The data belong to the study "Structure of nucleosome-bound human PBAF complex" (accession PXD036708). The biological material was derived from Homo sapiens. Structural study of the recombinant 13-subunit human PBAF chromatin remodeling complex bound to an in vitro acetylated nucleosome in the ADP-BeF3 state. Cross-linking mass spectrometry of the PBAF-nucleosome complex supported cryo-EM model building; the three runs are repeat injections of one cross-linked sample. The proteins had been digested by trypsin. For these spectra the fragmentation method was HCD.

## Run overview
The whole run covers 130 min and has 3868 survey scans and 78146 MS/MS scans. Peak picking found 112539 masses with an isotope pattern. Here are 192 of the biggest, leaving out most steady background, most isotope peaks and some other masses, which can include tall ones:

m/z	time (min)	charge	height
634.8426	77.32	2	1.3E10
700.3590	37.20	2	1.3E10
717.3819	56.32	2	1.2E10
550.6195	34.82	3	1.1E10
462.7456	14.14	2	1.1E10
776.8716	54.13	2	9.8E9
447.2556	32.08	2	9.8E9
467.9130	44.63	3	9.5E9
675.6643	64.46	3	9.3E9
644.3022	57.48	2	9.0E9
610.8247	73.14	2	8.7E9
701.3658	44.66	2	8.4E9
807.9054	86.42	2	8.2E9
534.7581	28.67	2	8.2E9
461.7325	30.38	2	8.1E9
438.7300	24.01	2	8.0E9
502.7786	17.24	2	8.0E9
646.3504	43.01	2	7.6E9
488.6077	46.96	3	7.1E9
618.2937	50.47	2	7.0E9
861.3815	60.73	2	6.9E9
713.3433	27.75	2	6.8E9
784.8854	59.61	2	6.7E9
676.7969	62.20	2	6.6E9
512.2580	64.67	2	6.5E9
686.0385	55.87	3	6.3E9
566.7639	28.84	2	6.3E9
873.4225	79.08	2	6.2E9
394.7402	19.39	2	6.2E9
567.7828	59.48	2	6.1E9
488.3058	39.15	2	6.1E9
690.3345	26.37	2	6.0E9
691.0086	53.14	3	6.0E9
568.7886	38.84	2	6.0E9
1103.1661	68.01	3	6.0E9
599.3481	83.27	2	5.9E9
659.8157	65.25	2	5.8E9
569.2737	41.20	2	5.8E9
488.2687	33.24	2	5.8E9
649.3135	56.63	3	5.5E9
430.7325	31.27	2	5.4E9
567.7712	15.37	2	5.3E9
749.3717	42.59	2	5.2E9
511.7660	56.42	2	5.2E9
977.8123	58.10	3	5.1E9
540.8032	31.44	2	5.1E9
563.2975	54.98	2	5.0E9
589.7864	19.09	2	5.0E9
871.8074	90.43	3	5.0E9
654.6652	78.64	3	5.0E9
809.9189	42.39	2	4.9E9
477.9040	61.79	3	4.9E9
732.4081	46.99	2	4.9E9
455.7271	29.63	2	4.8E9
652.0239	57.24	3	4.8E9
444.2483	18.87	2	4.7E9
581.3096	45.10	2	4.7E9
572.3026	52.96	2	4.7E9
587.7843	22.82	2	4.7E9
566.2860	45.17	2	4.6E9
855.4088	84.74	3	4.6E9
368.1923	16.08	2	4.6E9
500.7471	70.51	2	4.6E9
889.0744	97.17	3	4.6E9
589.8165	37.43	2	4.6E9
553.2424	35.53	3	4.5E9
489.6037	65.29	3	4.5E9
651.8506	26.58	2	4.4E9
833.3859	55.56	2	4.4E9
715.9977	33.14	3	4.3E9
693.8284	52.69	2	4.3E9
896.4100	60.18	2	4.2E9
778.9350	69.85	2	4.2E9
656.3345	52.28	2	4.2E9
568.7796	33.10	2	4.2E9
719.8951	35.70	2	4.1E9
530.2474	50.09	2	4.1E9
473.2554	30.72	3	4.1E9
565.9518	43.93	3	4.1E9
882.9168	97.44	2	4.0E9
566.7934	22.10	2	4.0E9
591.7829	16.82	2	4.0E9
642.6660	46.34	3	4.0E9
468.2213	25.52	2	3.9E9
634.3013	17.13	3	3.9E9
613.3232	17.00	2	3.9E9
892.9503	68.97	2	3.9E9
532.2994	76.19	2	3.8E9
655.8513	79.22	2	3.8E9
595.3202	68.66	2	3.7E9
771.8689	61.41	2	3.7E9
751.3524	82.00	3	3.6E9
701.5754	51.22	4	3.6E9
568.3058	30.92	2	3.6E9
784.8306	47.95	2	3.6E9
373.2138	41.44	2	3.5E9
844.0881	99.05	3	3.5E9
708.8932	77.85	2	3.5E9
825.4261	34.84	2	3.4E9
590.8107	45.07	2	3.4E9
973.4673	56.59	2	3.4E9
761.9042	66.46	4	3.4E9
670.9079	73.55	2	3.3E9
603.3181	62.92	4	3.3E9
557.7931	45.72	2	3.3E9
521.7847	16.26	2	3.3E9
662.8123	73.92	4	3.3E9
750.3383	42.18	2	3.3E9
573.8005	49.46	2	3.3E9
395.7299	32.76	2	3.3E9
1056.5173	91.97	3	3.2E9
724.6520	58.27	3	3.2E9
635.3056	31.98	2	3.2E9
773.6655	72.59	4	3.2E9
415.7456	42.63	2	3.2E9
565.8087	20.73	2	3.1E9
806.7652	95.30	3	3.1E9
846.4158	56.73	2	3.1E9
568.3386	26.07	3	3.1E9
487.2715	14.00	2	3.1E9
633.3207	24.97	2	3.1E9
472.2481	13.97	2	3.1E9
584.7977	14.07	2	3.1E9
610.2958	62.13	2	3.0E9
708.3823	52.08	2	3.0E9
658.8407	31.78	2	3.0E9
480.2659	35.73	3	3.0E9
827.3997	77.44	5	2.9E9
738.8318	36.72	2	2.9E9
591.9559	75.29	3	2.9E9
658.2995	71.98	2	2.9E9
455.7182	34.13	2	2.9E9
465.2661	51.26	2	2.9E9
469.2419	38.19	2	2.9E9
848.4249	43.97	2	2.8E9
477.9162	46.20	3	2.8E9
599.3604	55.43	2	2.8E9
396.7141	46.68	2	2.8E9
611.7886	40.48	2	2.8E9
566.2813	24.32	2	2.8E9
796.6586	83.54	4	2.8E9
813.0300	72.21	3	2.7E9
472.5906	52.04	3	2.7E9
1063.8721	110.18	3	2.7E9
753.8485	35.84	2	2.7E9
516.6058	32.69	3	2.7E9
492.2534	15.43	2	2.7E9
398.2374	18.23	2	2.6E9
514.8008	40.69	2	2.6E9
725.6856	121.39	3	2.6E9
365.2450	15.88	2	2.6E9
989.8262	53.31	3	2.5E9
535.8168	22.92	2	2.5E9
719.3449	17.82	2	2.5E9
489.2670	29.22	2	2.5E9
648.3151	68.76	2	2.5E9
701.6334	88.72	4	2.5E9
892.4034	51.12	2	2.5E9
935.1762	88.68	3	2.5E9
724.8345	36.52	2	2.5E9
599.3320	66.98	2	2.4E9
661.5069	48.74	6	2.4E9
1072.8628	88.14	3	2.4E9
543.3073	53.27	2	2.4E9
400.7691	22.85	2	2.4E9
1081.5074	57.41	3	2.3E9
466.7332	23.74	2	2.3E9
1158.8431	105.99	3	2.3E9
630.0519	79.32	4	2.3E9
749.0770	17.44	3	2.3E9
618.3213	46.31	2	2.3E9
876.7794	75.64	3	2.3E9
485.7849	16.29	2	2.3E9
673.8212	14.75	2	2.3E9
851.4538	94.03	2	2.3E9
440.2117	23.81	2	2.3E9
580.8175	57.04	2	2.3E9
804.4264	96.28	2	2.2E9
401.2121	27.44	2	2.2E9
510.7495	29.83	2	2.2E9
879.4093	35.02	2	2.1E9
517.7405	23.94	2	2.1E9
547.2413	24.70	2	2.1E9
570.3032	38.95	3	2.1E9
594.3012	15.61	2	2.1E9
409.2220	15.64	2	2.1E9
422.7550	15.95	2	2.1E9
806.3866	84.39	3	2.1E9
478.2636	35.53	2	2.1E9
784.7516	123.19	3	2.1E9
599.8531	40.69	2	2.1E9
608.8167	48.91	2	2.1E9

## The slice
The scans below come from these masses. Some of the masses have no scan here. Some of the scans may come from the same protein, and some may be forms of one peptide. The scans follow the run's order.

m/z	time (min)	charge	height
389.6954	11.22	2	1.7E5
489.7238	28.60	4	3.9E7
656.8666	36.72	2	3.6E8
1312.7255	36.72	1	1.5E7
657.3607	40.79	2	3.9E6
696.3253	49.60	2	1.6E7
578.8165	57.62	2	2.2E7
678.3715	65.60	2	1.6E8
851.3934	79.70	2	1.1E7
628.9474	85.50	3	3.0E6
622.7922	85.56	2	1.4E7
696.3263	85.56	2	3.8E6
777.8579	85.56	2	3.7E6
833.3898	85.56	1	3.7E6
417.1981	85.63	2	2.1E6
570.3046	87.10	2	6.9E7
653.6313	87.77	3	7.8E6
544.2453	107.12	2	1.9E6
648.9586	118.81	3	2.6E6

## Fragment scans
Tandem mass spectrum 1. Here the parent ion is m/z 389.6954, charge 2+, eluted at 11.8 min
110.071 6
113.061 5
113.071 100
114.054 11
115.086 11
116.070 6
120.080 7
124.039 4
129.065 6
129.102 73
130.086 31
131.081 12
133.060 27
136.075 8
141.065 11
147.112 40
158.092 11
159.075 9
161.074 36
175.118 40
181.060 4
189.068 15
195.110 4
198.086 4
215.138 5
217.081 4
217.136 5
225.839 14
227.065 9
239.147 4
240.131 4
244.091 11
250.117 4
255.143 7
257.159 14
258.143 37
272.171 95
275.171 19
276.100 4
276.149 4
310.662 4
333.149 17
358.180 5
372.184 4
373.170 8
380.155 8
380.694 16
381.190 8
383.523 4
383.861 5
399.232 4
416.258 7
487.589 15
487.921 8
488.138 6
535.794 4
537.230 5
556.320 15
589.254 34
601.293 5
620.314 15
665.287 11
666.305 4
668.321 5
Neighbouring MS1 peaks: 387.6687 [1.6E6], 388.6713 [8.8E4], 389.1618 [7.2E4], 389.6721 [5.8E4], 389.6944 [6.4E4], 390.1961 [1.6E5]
What each peak is: none
Match: unassigned

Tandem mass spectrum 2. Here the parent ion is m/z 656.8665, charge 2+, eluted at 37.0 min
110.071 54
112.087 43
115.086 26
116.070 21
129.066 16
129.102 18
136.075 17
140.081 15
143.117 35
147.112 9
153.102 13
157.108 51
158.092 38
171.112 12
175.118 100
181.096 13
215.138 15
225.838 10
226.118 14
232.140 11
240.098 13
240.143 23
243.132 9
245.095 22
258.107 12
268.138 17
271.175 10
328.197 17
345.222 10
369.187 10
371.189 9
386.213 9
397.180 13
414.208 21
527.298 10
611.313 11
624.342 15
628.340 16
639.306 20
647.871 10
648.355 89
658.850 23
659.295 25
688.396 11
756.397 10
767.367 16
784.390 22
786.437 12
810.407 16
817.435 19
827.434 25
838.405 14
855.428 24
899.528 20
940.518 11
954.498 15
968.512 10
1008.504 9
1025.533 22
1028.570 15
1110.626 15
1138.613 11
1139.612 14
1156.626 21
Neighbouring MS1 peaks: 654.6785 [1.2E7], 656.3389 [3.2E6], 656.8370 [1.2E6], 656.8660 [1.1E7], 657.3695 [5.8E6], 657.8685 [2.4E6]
What each peak is: 175.12 [y1]; 345.22 [y3]; 786.44 [y7]; 899.53 [y8]; 1028.57 [y9]; 1156.63 [y10]; 414.21 [b3]; 784.39 [b6]; 855.43 [b7]; 968.51 [b8]; 1025.53 [b9]; 1138.61 [b10]; 157.11 [y1-H2O]; 158.09 [y1-NH3]; 271.18 [y2-NH3]; 328.20 [y3-NH3]; 268.14 [b2-NH3]; 397.18 [b3-NH3]; 639.31 [b5-NH3]; 767.37 [b6-NH3]; 838.41 [b7-NH3]; 1008.50 [b9-NH3]; 386.21 [a3]; 756.40 [a6]; 827.43 [a7]; 940.52 [a8]; 1110.63 [a10]; 648.36 [precursor-NH3++]; 143.12 [internal LG-CO]; 171.11 [internal LG]; 215.14 [internal EL-CO]; 240.10 [internal QE-H2O]; 243.13 [internal EL]; 258.11 [internal QE]; 371.19 [internal QEL]; 112.09 [imm R-NH3]; 1139.61 [b10 isotope]
Match: RQELEQALGIR
Reliability: near certain

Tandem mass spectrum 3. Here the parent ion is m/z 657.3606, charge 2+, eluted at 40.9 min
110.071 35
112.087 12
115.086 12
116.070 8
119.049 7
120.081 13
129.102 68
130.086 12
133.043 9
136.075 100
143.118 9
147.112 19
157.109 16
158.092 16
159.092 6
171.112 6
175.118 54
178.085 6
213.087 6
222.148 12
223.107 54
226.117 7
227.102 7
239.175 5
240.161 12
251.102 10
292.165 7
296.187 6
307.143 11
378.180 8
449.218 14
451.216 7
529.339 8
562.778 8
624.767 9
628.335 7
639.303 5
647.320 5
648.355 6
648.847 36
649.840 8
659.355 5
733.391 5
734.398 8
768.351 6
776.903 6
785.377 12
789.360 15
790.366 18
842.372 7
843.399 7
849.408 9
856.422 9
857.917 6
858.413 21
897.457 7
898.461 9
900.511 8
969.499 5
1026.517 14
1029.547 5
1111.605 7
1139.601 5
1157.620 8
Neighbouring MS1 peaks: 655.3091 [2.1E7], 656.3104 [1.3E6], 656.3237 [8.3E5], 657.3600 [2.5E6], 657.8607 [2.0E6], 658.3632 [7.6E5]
Compared with scan 2, this peptide measures about 0.99 Da heavier. Recurring here: that scan's y1. Moved by the same mass: scan 2's b6 to 785.38, b7 to 856.42, b8 to 969.50, b9 to 1026.52, b10 to 1139.60.
What each peak is: 175.12 [y1]; 529.34 [y5]; 900.51 [y8]; 1029.55 [y9]; 1157.62 [y10]; 785.38 [b6]; 856.42 [b7]; 969.50 [b8]; 1026.52 [b9]; 1139.60 [b10]; 157.11 [y1-H2O]; 158.09 [y1-NH3]; 639.30 [b5-NH3]; 768.35 [b6-NH3]; 1111.61 [a10]; 648.36 [precursor-H2O++]; 648.85 [precursor-NH3++]; 112.09 [imm R-NH3]
Match: RQELEQ(+0.98)ALGIR
Reliability: near certain

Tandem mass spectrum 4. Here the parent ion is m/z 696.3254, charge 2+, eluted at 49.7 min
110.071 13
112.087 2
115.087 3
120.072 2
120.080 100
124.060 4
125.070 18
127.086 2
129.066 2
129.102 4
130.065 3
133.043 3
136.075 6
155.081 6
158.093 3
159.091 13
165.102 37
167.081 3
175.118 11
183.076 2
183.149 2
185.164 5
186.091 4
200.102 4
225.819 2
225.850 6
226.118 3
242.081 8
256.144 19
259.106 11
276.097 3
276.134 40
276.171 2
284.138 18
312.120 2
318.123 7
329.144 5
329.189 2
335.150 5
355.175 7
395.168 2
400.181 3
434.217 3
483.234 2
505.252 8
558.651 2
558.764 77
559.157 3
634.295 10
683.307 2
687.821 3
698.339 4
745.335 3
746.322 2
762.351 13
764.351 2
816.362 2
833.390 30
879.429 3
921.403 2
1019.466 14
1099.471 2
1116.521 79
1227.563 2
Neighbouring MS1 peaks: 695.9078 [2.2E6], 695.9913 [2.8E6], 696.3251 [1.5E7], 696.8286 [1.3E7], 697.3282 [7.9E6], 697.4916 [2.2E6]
What each peak is: 175.12 [y1]; 335.15 [y2]; 434.22 [y3]; 505.25 [y4]; 634.30 [y5]; 762.35 [y6]; 833.39 [y7]; 1019.47 [y8]; 1116.52 [y9]; 558.76 [y9++]; 276.13 [b2]; 158.09 [y1-NH3]; 318.12 [y2-NH3]; 816.36 [y7-NH3]; 1227.56 [y10-NH3]; 259.11 [b2-NH3]; 355.18 [b3-H2O]; 200.10 [internal AQ]; 226.12 [internal QP]; 256.14 [internal PW-CO]; 284.14 [internal PW]; 329.14 [internal AQE]; 400.18 [internal AQEA]; 483.23 [internal QPWA]; 112.09 [imm R-NH3]; 120.08 [imm F]; 133.04 [imm C(cam)]; 159.09 [imm W]
Match: FQPWAQEAVC(+57.02)R
Reliability: near certain

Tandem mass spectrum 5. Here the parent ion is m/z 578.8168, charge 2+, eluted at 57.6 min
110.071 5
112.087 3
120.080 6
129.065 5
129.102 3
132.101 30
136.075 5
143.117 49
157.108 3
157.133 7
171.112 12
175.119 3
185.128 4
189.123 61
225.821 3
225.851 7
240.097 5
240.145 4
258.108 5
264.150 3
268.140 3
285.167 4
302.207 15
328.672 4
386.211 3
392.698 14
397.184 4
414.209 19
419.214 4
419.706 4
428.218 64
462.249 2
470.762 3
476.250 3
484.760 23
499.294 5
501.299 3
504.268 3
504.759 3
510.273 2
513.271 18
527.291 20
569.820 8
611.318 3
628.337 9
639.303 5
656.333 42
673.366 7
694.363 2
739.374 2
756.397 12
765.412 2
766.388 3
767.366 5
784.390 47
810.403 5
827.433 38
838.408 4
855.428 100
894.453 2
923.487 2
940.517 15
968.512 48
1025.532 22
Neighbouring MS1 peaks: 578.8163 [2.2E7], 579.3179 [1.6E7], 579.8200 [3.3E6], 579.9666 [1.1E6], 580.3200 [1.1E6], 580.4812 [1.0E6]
Relative to scan 2, this peptide measures about 156.10 Da lighter. The peaks in common include scan 2's b3, b6, b7, b8 and b9. Moved by the same mass: scan 2's y3 to 189.12 (y2 here).
What each peak is: 132.10 [y1]; 189.12 [y2]; 302.21 [y3]; 501.30 [y5]; 285.17 [b2]; 414.21 [b3]; 527.29 [b4]; 656.33 [b5]; 328.67 [b5++]; 784.39 [b6]; 392.70 [b6++]; 855.43 [b7]; 428.22 [b7++]; 968.51 [b8]; 484.76 [b8++]; 1025.53 [b9]; 513.27 [b9++]; 171.11 [y2-H2O]; 268.14 [b2-NH3]; 397.18 [b3-NH3]; 639.30 [b5-NH3]; 766.39 [b6-H2O]; 767.37 [b6-NH3]; 838.41 [b7-NH3]; 419.21 [b7-H2O++]; 419.71 [b7-NH3++]; 476.25 [b8-NH3++]; 504.27 [b9-H2O++]; 504.76 [b9-NH3++]; 386.21 [a3]; 499.29 [a4]; 628.34 [a5]; 756.40 [a6]; 827.43 [a7]; 940.52 [a8]; 157.13 [internal AL-CO]; 185.13 [internal AL]; 240.10 [internal QE-H2O]; 258.11 [internal QE]; 112.09 [imm R-NH3]
Match: RQELEQALGI
Reliability: near certain

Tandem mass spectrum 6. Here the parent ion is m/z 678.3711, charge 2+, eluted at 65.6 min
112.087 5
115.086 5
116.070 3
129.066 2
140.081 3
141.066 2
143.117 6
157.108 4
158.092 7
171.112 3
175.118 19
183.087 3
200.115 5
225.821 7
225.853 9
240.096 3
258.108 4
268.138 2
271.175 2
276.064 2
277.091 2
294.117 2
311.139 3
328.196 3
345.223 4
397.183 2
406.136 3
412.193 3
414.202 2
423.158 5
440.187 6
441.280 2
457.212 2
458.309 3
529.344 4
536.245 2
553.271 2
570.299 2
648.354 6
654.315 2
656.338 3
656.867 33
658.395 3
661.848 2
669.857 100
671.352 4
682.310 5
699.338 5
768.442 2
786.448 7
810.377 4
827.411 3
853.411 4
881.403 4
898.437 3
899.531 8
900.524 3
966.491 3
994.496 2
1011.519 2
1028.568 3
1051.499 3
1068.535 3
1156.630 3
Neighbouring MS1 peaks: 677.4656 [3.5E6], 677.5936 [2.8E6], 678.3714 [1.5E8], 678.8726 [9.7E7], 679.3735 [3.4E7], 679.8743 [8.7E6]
Compared with scan 2, the neutral mass is about 43.01 Da heavier. Shared peaks include scan 2's y1, y3, y7, y8, y9 and y10. Shifted by that mass: that scan's b3 to 457.21, b6 to 827.41, b7 to 898.44, b8 to 1011.52, b9 to 1068.54.
What each peak is: 175.12 [y1]; 345.22 [y3]; 458.31 [y4]; 529.34 [y5]; 786.45 [y7]; 899.53 [y8]; 1028.57 [y9]; 1156.63 [y10]; 200.12 [b1]; 457.21 [b3]; 570.30 [b4]; 699.34 [b5]; 827.41 [b6]; 414.20 [b6++]; 898.44 [b7]; 1011.52 [b8]; 1068.54 [b9]; 157.11 [y1-H2O]; 158.09 [y1-NH3]; 271.18 [y2-NH3]; 328.20 [y3-NH3]; 441.28 [y4-NH3]; 768.44 [y7-H2O]; 440.19 [b3-NH3]; 553.27 [b4-NH3]; 682.31 [b5-NH3]; 810.38 [b6-NH3]; 881.40 [b7-NH3]; 994.50 [b8-NH3]; 1051.50 [b9-NH3]; 669.86 [precursor-NH3++]; 143.12 [internal LG-CO]; 171.11 [internal LG]; 240.10 [internal QE-H2O]; 258.11 [internal QE]; 112.09 [imm R-NH3]
Match: (+43.01)-RQELEQALGIR
Reliability: very likely

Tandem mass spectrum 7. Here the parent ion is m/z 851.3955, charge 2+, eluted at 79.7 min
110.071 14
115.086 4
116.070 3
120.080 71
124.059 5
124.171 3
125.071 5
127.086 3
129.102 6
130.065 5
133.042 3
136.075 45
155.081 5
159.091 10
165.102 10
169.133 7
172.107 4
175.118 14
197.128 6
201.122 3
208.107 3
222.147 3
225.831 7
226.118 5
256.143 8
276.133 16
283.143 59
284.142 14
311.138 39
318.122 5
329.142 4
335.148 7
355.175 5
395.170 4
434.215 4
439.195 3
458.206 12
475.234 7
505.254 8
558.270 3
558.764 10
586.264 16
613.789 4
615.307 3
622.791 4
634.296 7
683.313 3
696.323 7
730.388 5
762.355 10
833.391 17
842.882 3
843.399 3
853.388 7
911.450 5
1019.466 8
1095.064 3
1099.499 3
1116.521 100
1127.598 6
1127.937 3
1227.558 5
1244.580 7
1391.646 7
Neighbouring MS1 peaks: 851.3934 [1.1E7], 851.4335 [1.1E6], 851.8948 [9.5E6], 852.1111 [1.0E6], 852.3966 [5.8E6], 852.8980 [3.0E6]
Relative to scan 4, the neutral mass is about 310.14 Da heavier. Shared peaks include scan 4's y3, y4, y5, y6, y7, y8, y9 and y9++. Shifted by that mass: scan 4's b2 to 586.26 (b4 here).
What each peak is: 175.12 [y1]; 335.15 [y2]; 434.22 [y3]; 505.25 [y4]; 634.30 [y5]; 762.36 [y6]; 833.39 [y7]; 1019.47 [y8]; 1116.52 [y9]; 558.76 [y9++]; 1244.58 [y10]; 622.79 [y10++]; 1391.65 [y11]; 696.32 [y11++]; 311.14 [b2]; 458.21 [b3]; 586.26 [b4]; 683.31 [b5]; 318.12 [y2-NH3]; 1099.50 [y9-NH3]; 1227.56 [y10-NH3]; 613.79 [y10-H2O++]; 283.14 [a2]; 558.27 [a4]; 842.88 [precursor-NH3++]; 226.12 [internal QP]; 276.13 [internal FQ]; 329.14 [internal AQE]; 355.18 [internal PWA]; 439.20 [internal YFQ]; 120.08 [imm F]; 133.04 [imm C(cam)]; 136.08 [imm Y]; 159.09 [imm W]
Match: FYFQPWAQEAVC(+57.02)R
Reliability: near certain

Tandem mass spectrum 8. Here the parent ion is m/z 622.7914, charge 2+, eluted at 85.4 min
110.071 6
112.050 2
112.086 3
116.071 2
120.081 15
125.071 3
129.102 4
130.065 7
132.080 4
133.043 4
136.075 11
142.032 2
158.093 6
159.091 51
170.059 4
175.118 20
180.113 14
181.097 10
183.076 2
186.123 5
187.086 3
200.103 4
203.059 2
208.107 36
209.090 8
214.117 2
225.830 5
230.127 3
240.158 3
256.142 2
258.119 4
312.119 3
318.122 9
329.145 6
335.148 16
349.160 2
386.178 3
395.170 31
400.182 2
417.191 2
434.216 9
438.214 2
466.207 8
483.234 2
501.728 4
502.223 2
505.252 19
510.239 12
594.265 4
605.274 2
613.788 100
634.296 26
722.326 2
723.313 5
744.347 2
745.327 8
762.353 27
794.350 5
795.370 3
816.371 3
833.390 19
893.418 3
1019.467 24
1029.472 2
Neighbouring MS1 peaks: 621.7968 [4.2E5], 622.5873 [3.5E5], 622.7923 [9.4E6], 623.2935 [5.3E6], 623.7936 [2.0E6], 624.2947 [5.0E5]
Against scan 4, the neutral mass is about 147.07 Da lighter. Recurring here: scan 4's y1, y2, y3, y4, y5, y6, y7 and y8.
What each peak is: 175.12 [y1]; 335.15 [y2]; 434.22 [y3]; 505.25 [y4]; 634.30 [y5]; 762.35 [y6]; 833.39 [y7]; 1019.47 [y8]; 510.24 [y8++]; 483.23 [b4]; 158.09 [y1-NH3]; 318.12 [y2-NH3]; 417.19 [y3-NH3]; 744.35 [y6-H2O]; 745.33 [y6-NH3]; 816.37 [y7-NH3]; 501.73 [y8-NH3++]; 208.11 [b2-H2O]; 209.09 [b2-NH3]; 395.17 [b3-NH3]; 466.21 [b4-NH3]; 594.27 [b5-NH3]; 722.33 [b6-H2O]; 723.31 [b6-NH3]; 794.35 [b7-NH3]; 893.42 [b8-NH3]; 613.79 [precursor-H2O++]; 200.10 [internal AQ]; 329.15 [internal AQE]; 386.18 [internal WAQ]; 400.18 [internal AQEA]; 112.09 [imm R-NH3]; 133.04 [imm C(cam)]; 159.09 [imm W]
Match: QPWAQEAVC(+57.02)R
Reliability: near certain

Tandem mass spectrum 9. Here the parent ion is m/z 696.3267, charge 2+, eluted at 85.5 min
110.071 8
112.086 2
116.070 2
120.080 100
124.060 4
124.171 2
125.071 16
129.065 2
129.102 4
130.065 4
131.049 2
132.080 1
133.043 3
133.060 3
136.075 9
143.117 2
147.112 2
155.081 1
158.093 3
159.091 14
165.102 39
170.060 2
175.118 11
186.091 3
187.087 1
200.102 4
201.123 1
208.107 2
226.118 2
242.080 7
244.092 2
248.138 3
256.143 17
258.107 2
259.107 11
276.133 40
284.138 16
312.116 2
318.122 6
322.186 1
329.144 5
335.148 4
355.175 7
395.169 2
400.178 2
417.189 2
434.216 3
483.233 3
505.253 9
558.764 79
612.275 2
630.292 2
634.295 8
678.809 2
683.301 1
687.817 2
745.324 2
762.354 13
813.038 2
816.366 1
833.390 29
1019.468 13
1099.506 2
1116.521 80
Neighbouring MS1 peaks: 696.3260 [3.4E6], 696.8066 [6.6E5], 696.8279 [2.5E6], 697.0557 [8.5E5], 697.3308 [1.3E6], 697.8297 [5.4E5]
Same precursor as scan 4, but 36 min later. Shared peaks include that scan's y3, y4, y5, y6, y7, y8, y9 and y9++.
What each peak is: 175.12 [y1]; 335.15 [y2]; 434.22 [y3]; 505.25 [y4]; 634.30 [y5]; 762.35 [y6]; 833.39 [y7]; 1019.47 [y8]; 1116.52 [y9]; 558.76 [y9++]; 276.13 [b2]; 158.09 [y1-NH3]; 318.12 [y2-NH3]; 417.19 [y3-NH3]; 745.32 [y6-NH3]; 816.37 [y7-NH3]; 259.11 [b2-NH3]; 355.18 [b3-H2O]; 248.14 [a2]; 687.82 [precursor-NH3++]; 200.10 [internal AQ]; 226.12 [internal QP]; 256.14 [internal PW-CO]; 258.11 [internal QE]; 284.14 [internal PW]; 329.14 [internal AQE]; 400.18 [internal AQEA]; 483.23 [internal QPWA]; 612.28 [internal PWAQE]; 112.09 [imm R-NH3]; 120.08 [imm F]; 133.04 [imm C(cam)]; 159.09 [imm W]
Match: FQPWAQEAVC(+57.02)R
Reliability: near certain

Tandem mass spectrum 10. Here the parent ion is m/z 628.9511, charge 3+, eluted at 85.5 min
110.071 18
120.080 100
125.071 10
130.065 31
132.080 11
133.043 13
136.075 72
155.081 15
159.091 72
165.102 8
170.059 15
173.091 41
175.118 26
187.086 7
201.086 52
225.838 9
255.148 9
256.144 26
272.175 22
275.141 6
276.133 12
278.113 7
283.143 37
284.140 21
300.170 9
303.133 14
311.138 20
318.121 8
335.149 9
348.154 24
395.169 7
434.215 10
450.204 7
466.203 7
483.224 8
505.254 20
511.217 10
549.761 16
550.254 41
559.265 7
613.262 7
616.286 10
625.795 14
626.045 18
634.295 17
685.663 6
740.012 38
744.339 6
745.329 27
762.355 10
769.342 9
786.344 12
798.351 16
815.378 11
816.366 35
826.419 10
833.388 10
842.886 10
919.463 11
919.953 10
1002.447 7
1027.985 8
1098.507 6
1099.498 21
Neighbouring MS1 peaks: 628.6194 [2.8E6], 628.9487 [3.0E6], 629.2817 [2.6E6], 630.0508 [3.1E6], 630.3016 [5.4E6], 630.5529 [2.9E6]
What each peak is: none
Match: no peptide assigned

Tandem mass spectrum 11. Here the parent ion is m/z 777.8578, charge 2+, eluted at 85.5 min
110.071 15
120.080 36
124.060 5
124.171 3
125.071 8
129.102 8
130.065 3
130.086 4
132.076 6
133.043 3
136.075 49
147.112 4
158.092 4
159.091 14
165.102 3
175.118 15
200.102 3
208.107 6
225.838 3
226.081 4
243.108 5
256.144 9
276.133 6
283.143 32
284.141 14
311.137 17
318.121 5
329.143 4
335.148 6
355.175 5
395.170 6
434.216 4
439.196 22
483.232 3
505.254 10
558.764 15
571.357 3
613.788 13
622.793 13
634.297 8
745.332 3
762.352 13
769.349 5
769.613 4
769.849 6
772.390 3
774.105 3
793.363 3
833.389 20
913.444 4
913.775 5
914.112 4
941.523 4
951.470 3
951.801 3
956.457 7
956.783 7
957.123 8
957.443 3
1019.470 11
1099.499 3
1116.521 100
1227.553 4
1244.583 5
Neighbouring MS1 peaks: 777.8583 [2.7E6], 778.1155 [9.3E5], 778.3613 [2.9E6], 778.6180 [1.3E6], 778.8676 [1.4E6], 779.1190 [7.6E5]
Compared with scan 7, the neutral mass is about 147.08 Da lighter. The peaks in common include that scan's y5, y6, y7, y8, y9, y9++, y10 and y10++. Moved by the same mass: that scan's b3 to 311.14 (b2 here), b4 to 439.20 (b3 here).
What each peak is: 175.12 [y1]; 335.15 [y2]; 434.22 [y3]; 505.25 [y4]; 634.30 [y5]; 762.35 [y6]; 833.39 [y7]; 1019.47 [y8]; 1116.52 [y9]; 558.76 [y9++]; 1244.58 [y10]; 622.79 [y10++]; 311.14 [b2]; 439.20 [b3]; 793.36 [b6]; 158.09 [y1-NH3]; 318.12 [y2-NH3]; 745.33 [y6-NH3]; 1099.50 [y9-NH3]; 1227.55 [y10-NH3]; 613.79 [y10-H2O++]; 283.14 [a2]; 769.35 [precursor-NH3++]; 200.10 [internal AQ]; 276.13 [internal FQ]; 329.14 [internal AQE]; 355.18 [internal PWA]; 483.23 [internal QPWA]; 120.08 [imm F]; 133.04 [imm C(cam)]; 136.08 [imm Y]; 159.09 [imm W]; 769.85 [precursor-NH3++ isotope]
Match: YFQPWAQEAVC(+57.02)R
Reliability: near certain

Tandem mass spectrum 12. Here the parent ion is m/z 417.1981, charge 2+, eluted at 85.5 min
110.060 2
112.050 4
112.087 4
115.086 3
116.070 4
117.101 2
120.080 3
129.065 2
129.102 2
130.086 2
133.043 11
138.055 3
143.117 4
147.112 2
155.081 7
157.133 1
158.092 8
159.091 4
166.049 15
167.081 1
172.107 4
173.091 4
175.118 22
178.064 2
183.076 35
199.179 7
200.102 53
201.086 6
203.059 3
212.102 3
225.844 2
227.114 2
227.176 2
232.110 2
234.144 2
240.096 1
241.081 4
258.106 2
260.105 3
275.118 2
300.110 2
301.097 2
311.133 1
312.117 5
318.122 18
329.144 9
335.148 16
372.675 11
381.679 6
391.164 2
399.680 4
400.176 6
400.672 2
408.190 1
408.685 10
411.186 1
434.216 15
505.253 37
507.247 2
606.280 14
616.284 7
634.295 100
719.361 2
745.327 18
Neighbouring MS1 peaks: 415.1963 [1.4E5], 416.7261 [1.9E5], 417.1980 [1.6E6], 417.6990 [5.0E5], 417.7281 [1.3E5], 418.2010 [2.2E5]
Compared with scan 8, the neutral mass is about 411.19 Da lighter. Shared peaks include that scan's y1, y2, y3, y4 and y5.
What each peak is: 175.12 [y1]; 335.15 [y2]; 434.22 [y3]; 505.25 [y4]; 634.30 [y5]; 381.68 [y6++]; 200.10 [b2]; 329.14 [b3]; 158.09 [y1-NH3]; 318.12 [y2-NH3]; 616.28 [y5-H2O]; 745.33 [y6-NH3]; 372.68 [y6-H2O++]; 183.08 [b2-NH3]; 311.13 [b3-H2O]; 312.12 [b3-NH3]; 172.11 [a2]; 408.19 [precursor-H2O++]; 408.69 [precursor-NH3++]; 173.09 [internal EA-CO]; 201.09 [internal EA]; 232.11 [internal VC(+57.02)-CO]; 240.10 [internal QE-H2O]; 258.11 [internal QE]; 260.11 [internal VC(+57.02)]; 112.09 [imm R-NH3]; 133.04 [imm C(cam)]
Match: AQEAVC(+57.02)R
Reliability: near certain

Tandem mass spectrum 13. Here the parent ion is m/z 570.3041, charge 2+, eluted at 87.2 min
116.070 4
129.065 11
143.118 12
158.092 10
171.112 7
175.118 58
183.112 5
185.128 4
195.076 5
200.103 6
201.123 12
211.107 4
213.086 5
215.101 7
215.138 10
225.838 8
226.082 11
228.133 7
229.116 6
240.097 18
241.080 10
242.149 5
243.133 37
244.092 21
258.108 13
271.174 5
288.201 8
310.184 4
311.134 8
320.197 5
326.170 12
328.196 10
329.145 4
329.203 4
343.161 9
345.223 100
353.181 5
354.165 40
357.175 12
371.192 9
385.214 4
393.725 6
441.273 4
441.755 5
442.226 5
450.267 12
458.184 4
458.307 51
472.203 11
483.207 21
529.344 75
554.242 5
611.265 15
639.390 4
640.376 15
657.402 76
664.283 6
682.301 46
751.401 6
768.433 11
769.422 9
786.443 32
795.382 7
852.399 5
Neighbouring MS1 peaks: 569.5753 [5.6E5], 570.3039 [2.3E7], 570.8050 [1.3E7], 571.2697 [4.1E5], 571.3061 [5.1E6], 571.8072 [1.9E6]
Relative to scan 2, this peptide measures about 173.12 Da lighter. The peaks in common include scan 2's y1, y3 and y7. Shifted by that mass: that scan's b3 to 241.08 (b2 here), b6 to 611.27 (b5 here), b7 to 682.30 (b6 here), b8 to 795.38 (b7 here), b9 to 852.40 (b8 here).
What each peak is: 175.12 [y1]; 288.20 [y2]; 345.22 [y3]; 458.31 [y4]; 529.34 [y5]; 657.40 [y6]; 329.20 [y6++]; 786.44 [y7]; 393.73 [y7++]; 450.27 [y8++]; 241.08 [b2]; 354.17 [b3]; 483.21 [b4]; 611.27 [b5]; 682.30 [b6]; 795.38 [b7]; 852.40 [b8]; 158.09 [y1-NH3]; 271.17 [y2-NH3]; 328.20 [y3-NH3]; 640.38 [y6-NH3]; 768.43 [y7-H2O]; 769.42 [y7-NH3]; 385.21 [y7-NH3++]; 441.76 [y8-NH3++]; 213.09 [a2]; 326.17 [a3]; 143.12 [internal LG-CO]; 171.11 [internal LG]; 185.13 [internal AL]; 200.10 [internal QA]; 215.14 [internal EL-CO]; 240.10 [internal EQ-H2O]; 242.15 [internal ALG]; 243.13 [internal EL]; 258.11 [internal EQ]; 311.13 [internal EQA-H2O]; 329.15 [internal EQA]; 353.18 [internal LEQ-H2O]; 371.19 [internal LEQ]; 442.23 [internal LEQA]
Match: (-17.03)-QELEQALGIR
Reliability: near certain

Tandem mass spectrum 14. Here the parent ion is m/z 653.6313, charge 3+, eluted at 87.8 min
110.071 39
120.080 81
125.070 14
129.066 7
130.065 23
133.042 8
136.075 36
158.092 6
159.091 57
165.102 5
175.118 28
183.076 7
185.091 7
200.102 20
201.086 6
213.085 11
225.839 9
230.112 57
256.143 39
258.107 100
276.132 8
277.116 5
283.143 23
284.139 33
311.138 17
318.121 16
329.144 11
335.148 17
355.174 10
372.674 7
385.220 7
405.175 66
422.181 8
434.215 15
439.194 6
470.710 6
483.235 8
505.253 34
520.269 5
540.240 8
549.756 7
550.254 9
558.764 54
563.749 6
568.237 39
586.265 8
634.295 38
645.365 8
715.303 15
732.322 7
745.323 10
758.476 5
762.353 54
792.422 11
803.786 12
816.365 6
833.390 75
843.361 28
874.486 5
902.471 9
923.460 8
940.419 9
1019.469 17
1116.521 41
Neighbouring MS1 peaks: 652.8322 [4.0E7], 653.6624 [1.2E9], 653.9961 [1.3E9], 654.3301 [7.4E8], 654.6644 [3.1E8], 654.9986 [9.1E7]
Compared with scan 7, the neutral mass is about 257.10 Da heavier. Recurring here: scan 7's y3, y4, y5, y6, y7, y8, y9 and y9++. Shifted by that mass: that scan's b2 to 568.24 (b4 here), b3 to 715.30 (b5 here), b4 to 843.36 (b6 here), b5 to 940.42 (b7 here).
What each peak is: 175.12 [y1]; 335.15 [y2]; 434.22 [y3]; 505.25 [y4]; 634.30 [y5]; 762.35 [y6]; 833.39 [y7]; 1019.47 [y8]; 1116.52 [y9]; 558.76 [y9++]; 129.07 [b1]; 258.11 [b2]; 405.18 [b3]; 568.24 [b4]; 715.30 [b5]; 843.36 [b6]; 940.42 [b7]; 158.09 [y1-NH3]; 318.12 [y2-NH3]; 745.32 [y6-NH3]; 372.67 [y6-H2O++]; 816.37 [y7-NH3]; 549.76 [y9-H2O++]; 550.25 [y9-NH3++]; 230.11 [a2]; 540.24 [a4]; 183.08 [internal EA-H2O]; 200.10 [internal AQ]; 201.09 [internal EA]; 256.14 [internal PW-CO]; 276.13 [internal FQ]; 277.12 [internal EF]; 283.14 [internal FY-CO]; 284.14 [internal PW]; 311.14 [internal FY]; 329.14 [internal AQE]; 355.17 [internal PWA]; 439.19 [internal YFQ]; 483.24 [internal QPWA]; 586.27 [internal FYFQ]; 120.08 [imm F]; 133.04 [imm C(cam)]; 136.08 [imm Y]; 159.09 [imm W]
Match: (+57.02)-AEFYFQPWAQEAVC(+57.02)R
Reliability: very likely

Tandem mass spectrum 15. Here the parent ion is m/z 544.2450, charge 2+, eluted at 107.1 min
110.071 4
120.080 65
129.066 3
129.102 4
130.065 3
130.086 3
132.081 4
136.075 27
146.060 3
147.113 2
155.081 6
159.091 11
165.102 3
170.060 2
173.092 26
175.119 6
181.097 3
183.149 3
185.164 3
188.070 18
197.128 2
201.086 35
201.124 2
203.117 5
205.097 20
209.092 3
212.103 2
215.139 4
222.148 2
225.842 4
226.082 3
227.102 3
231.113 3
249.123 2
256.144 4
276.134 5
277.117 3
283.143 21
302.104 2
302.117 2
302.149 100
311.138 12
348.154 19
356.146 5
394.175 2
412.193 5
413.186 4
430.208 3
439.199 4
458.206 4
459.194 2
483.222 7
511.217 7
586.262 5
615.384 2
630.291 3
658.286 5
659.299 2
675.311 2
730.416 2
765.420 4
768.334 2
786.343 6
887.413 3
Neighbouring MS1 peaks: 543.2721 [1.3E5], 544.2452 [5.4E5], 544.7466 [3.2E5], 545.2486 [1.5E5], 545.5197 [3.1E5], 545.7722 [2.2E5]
What each peak is: 205.10 [y1]; 302.15 [y2]; 430.21 [y3]; 887.41 [y6]; 201.09 [b2]; 348.15 [b3]; 511.22 [b4]; 658.29 [b5]; 786.34 [b6]; 412.19 [y3-H2O]; 768.33 [b6-H2O]; 173.09 [a2]; 483.22 [a4]; 630.29 [a5]; 249.12 [internal EF-CO]; 276.13 [internal FQ]; 277.12 [internal EF]; 283.14 [internal FY-CO]; 311.14 [internal FY]; 439.20 [internal YFQ]; 458.21 [internal FYF]; 586.26 [internal FYFQ]; 120.08 [imm F]; 136.08 [imm Y]; 159.09 [imm W]
Match: AEFYFQPW
Reliability: near certain

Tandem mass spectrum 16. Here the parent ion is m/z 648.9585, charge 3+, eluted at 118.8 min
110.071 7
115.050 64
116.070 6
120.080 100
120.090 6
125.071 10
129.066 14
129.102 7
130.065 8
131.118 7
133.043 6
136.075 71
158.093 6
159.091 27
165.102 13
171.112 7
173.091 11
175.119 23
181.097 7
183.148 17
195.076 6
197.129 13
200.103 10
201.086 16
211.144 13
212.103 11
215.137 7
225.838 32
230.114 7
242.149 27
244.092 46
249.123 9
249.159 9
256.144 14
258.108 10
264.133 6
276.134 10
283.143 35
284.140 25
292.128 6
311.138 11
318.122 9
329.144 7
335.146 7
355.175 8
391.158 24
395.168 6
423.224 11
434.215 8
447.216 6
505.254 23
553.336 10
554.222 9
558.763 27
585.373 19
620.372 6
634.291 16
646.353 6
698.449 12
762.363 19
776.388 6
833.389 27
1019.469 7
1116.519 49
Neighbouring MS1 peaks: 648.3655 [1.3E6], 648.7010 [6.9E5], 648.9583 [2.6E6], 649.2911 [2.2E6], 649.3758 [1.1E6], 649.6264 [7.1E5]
Relative to scan 14, this peptide measures about 14.02 Da lighter. Recurring here: scan 14's y3, y4, y5, y6, y7, y8, y9 and y9++. Moved by the same mass: scan 14's b1 to 115.05, b2 to 244.09, b3 to 391.16, b4 to 554.22.
What each peak is: 175.12 [y1]; 335.15 [y2]; 434.22 [y3]; 505.25 [y4]; 634.29 [y5]; 762.36 [y6]; 833.39 [y7]; 1019.47 [y8]; 1116.52 [y9]; 558.76 [y9++]; 115.05 [b1]; 244.09 [b2]; 391.16 [b3]; 554.22 [b4]; 158.09 [y1-NH3]; 318.12 [y2-NH3]; 171.11 [internal AV]; 173.09 [internal EA-CO]; 200.10 [internal AQ]; 201.09 [internal EA]; 230.11 [internal QE-CO]; 256.14 [internal PW-CO]; 258.11 [internal QE]; 276.13 [internal FQ]; 283.14 [internal FY-CO]; 284.14 [internal PW]; 311.14 [internal FY]; 329.14 [internal AQE]; 355.18 [internal PWA]; 120.08 [imm F]; 133.04 [imm C(cam)]; 136.08 [imm Y]; 159.09 [imm W]
Match: (+43.01)-AEFYFQPWAQEAVC(+57.02)R
Reliability: very likely

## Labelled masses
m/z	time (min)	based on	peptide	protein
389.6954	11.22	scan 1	unassigned	-
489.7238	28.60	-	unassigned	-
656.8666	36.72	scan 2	RQELEQALGIR	SMARCD1
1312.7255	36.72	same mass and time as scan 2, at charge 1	RQELEQALGIR	SMARCD1
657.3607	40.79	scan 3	RQELEQ(+0.98)ALGIR	SMARCD1
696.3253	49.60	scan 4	FQPWAQEAVC(+57.02)R	SMARCD1
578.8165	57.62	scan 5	RQELEQALGI	SMARCD1
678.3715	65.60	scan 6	(+43.01)-RQELEQALGIR	SMARCD1
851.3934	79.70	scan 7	FYFQPWAQEAVC(+57.02)R	SMARCD1
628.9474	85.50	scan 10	unassigned	-
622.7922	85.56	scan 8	QPWAQEAVC(+57.02)R	SMARCD1
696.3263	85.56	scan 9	FQPWAQEAVC(+57.02)R	SMARCD1
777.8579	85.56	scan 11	YFQPWAQEAVC(+57.02)R	SMARCD1
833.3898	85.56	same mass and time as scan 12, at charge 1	AQEAVC(+57.02)R	SMARCD1
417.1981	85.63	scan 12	AQEAVC(+57.02)R	SMARCD1
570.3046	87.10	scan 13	(-17.03)-QELEQALGIR	SMARCD1
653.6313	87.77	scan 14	(+57.02)-AEFYFQPWAQEAVC(+57.02)R	SMARCD1
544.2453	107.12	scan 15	AEFYFQPW	SMARCD1
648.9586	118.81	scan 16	(+43.01)-AEFYFQPWAQEAVC(+57.02)R	SMARCD1

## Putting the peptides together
- Scans 2, 3, 4, 5, 6, 7, 8, 9, 11, 12, 13, 14, 15 and 16: 10 peptides of SWI/SNF-related matrix-associated actin-dependent regulator of chromatin subfamily D member 1 (SMARCD1, Q96GM5). These scans cover residues 479-493 and 503-513 of its 515 residues.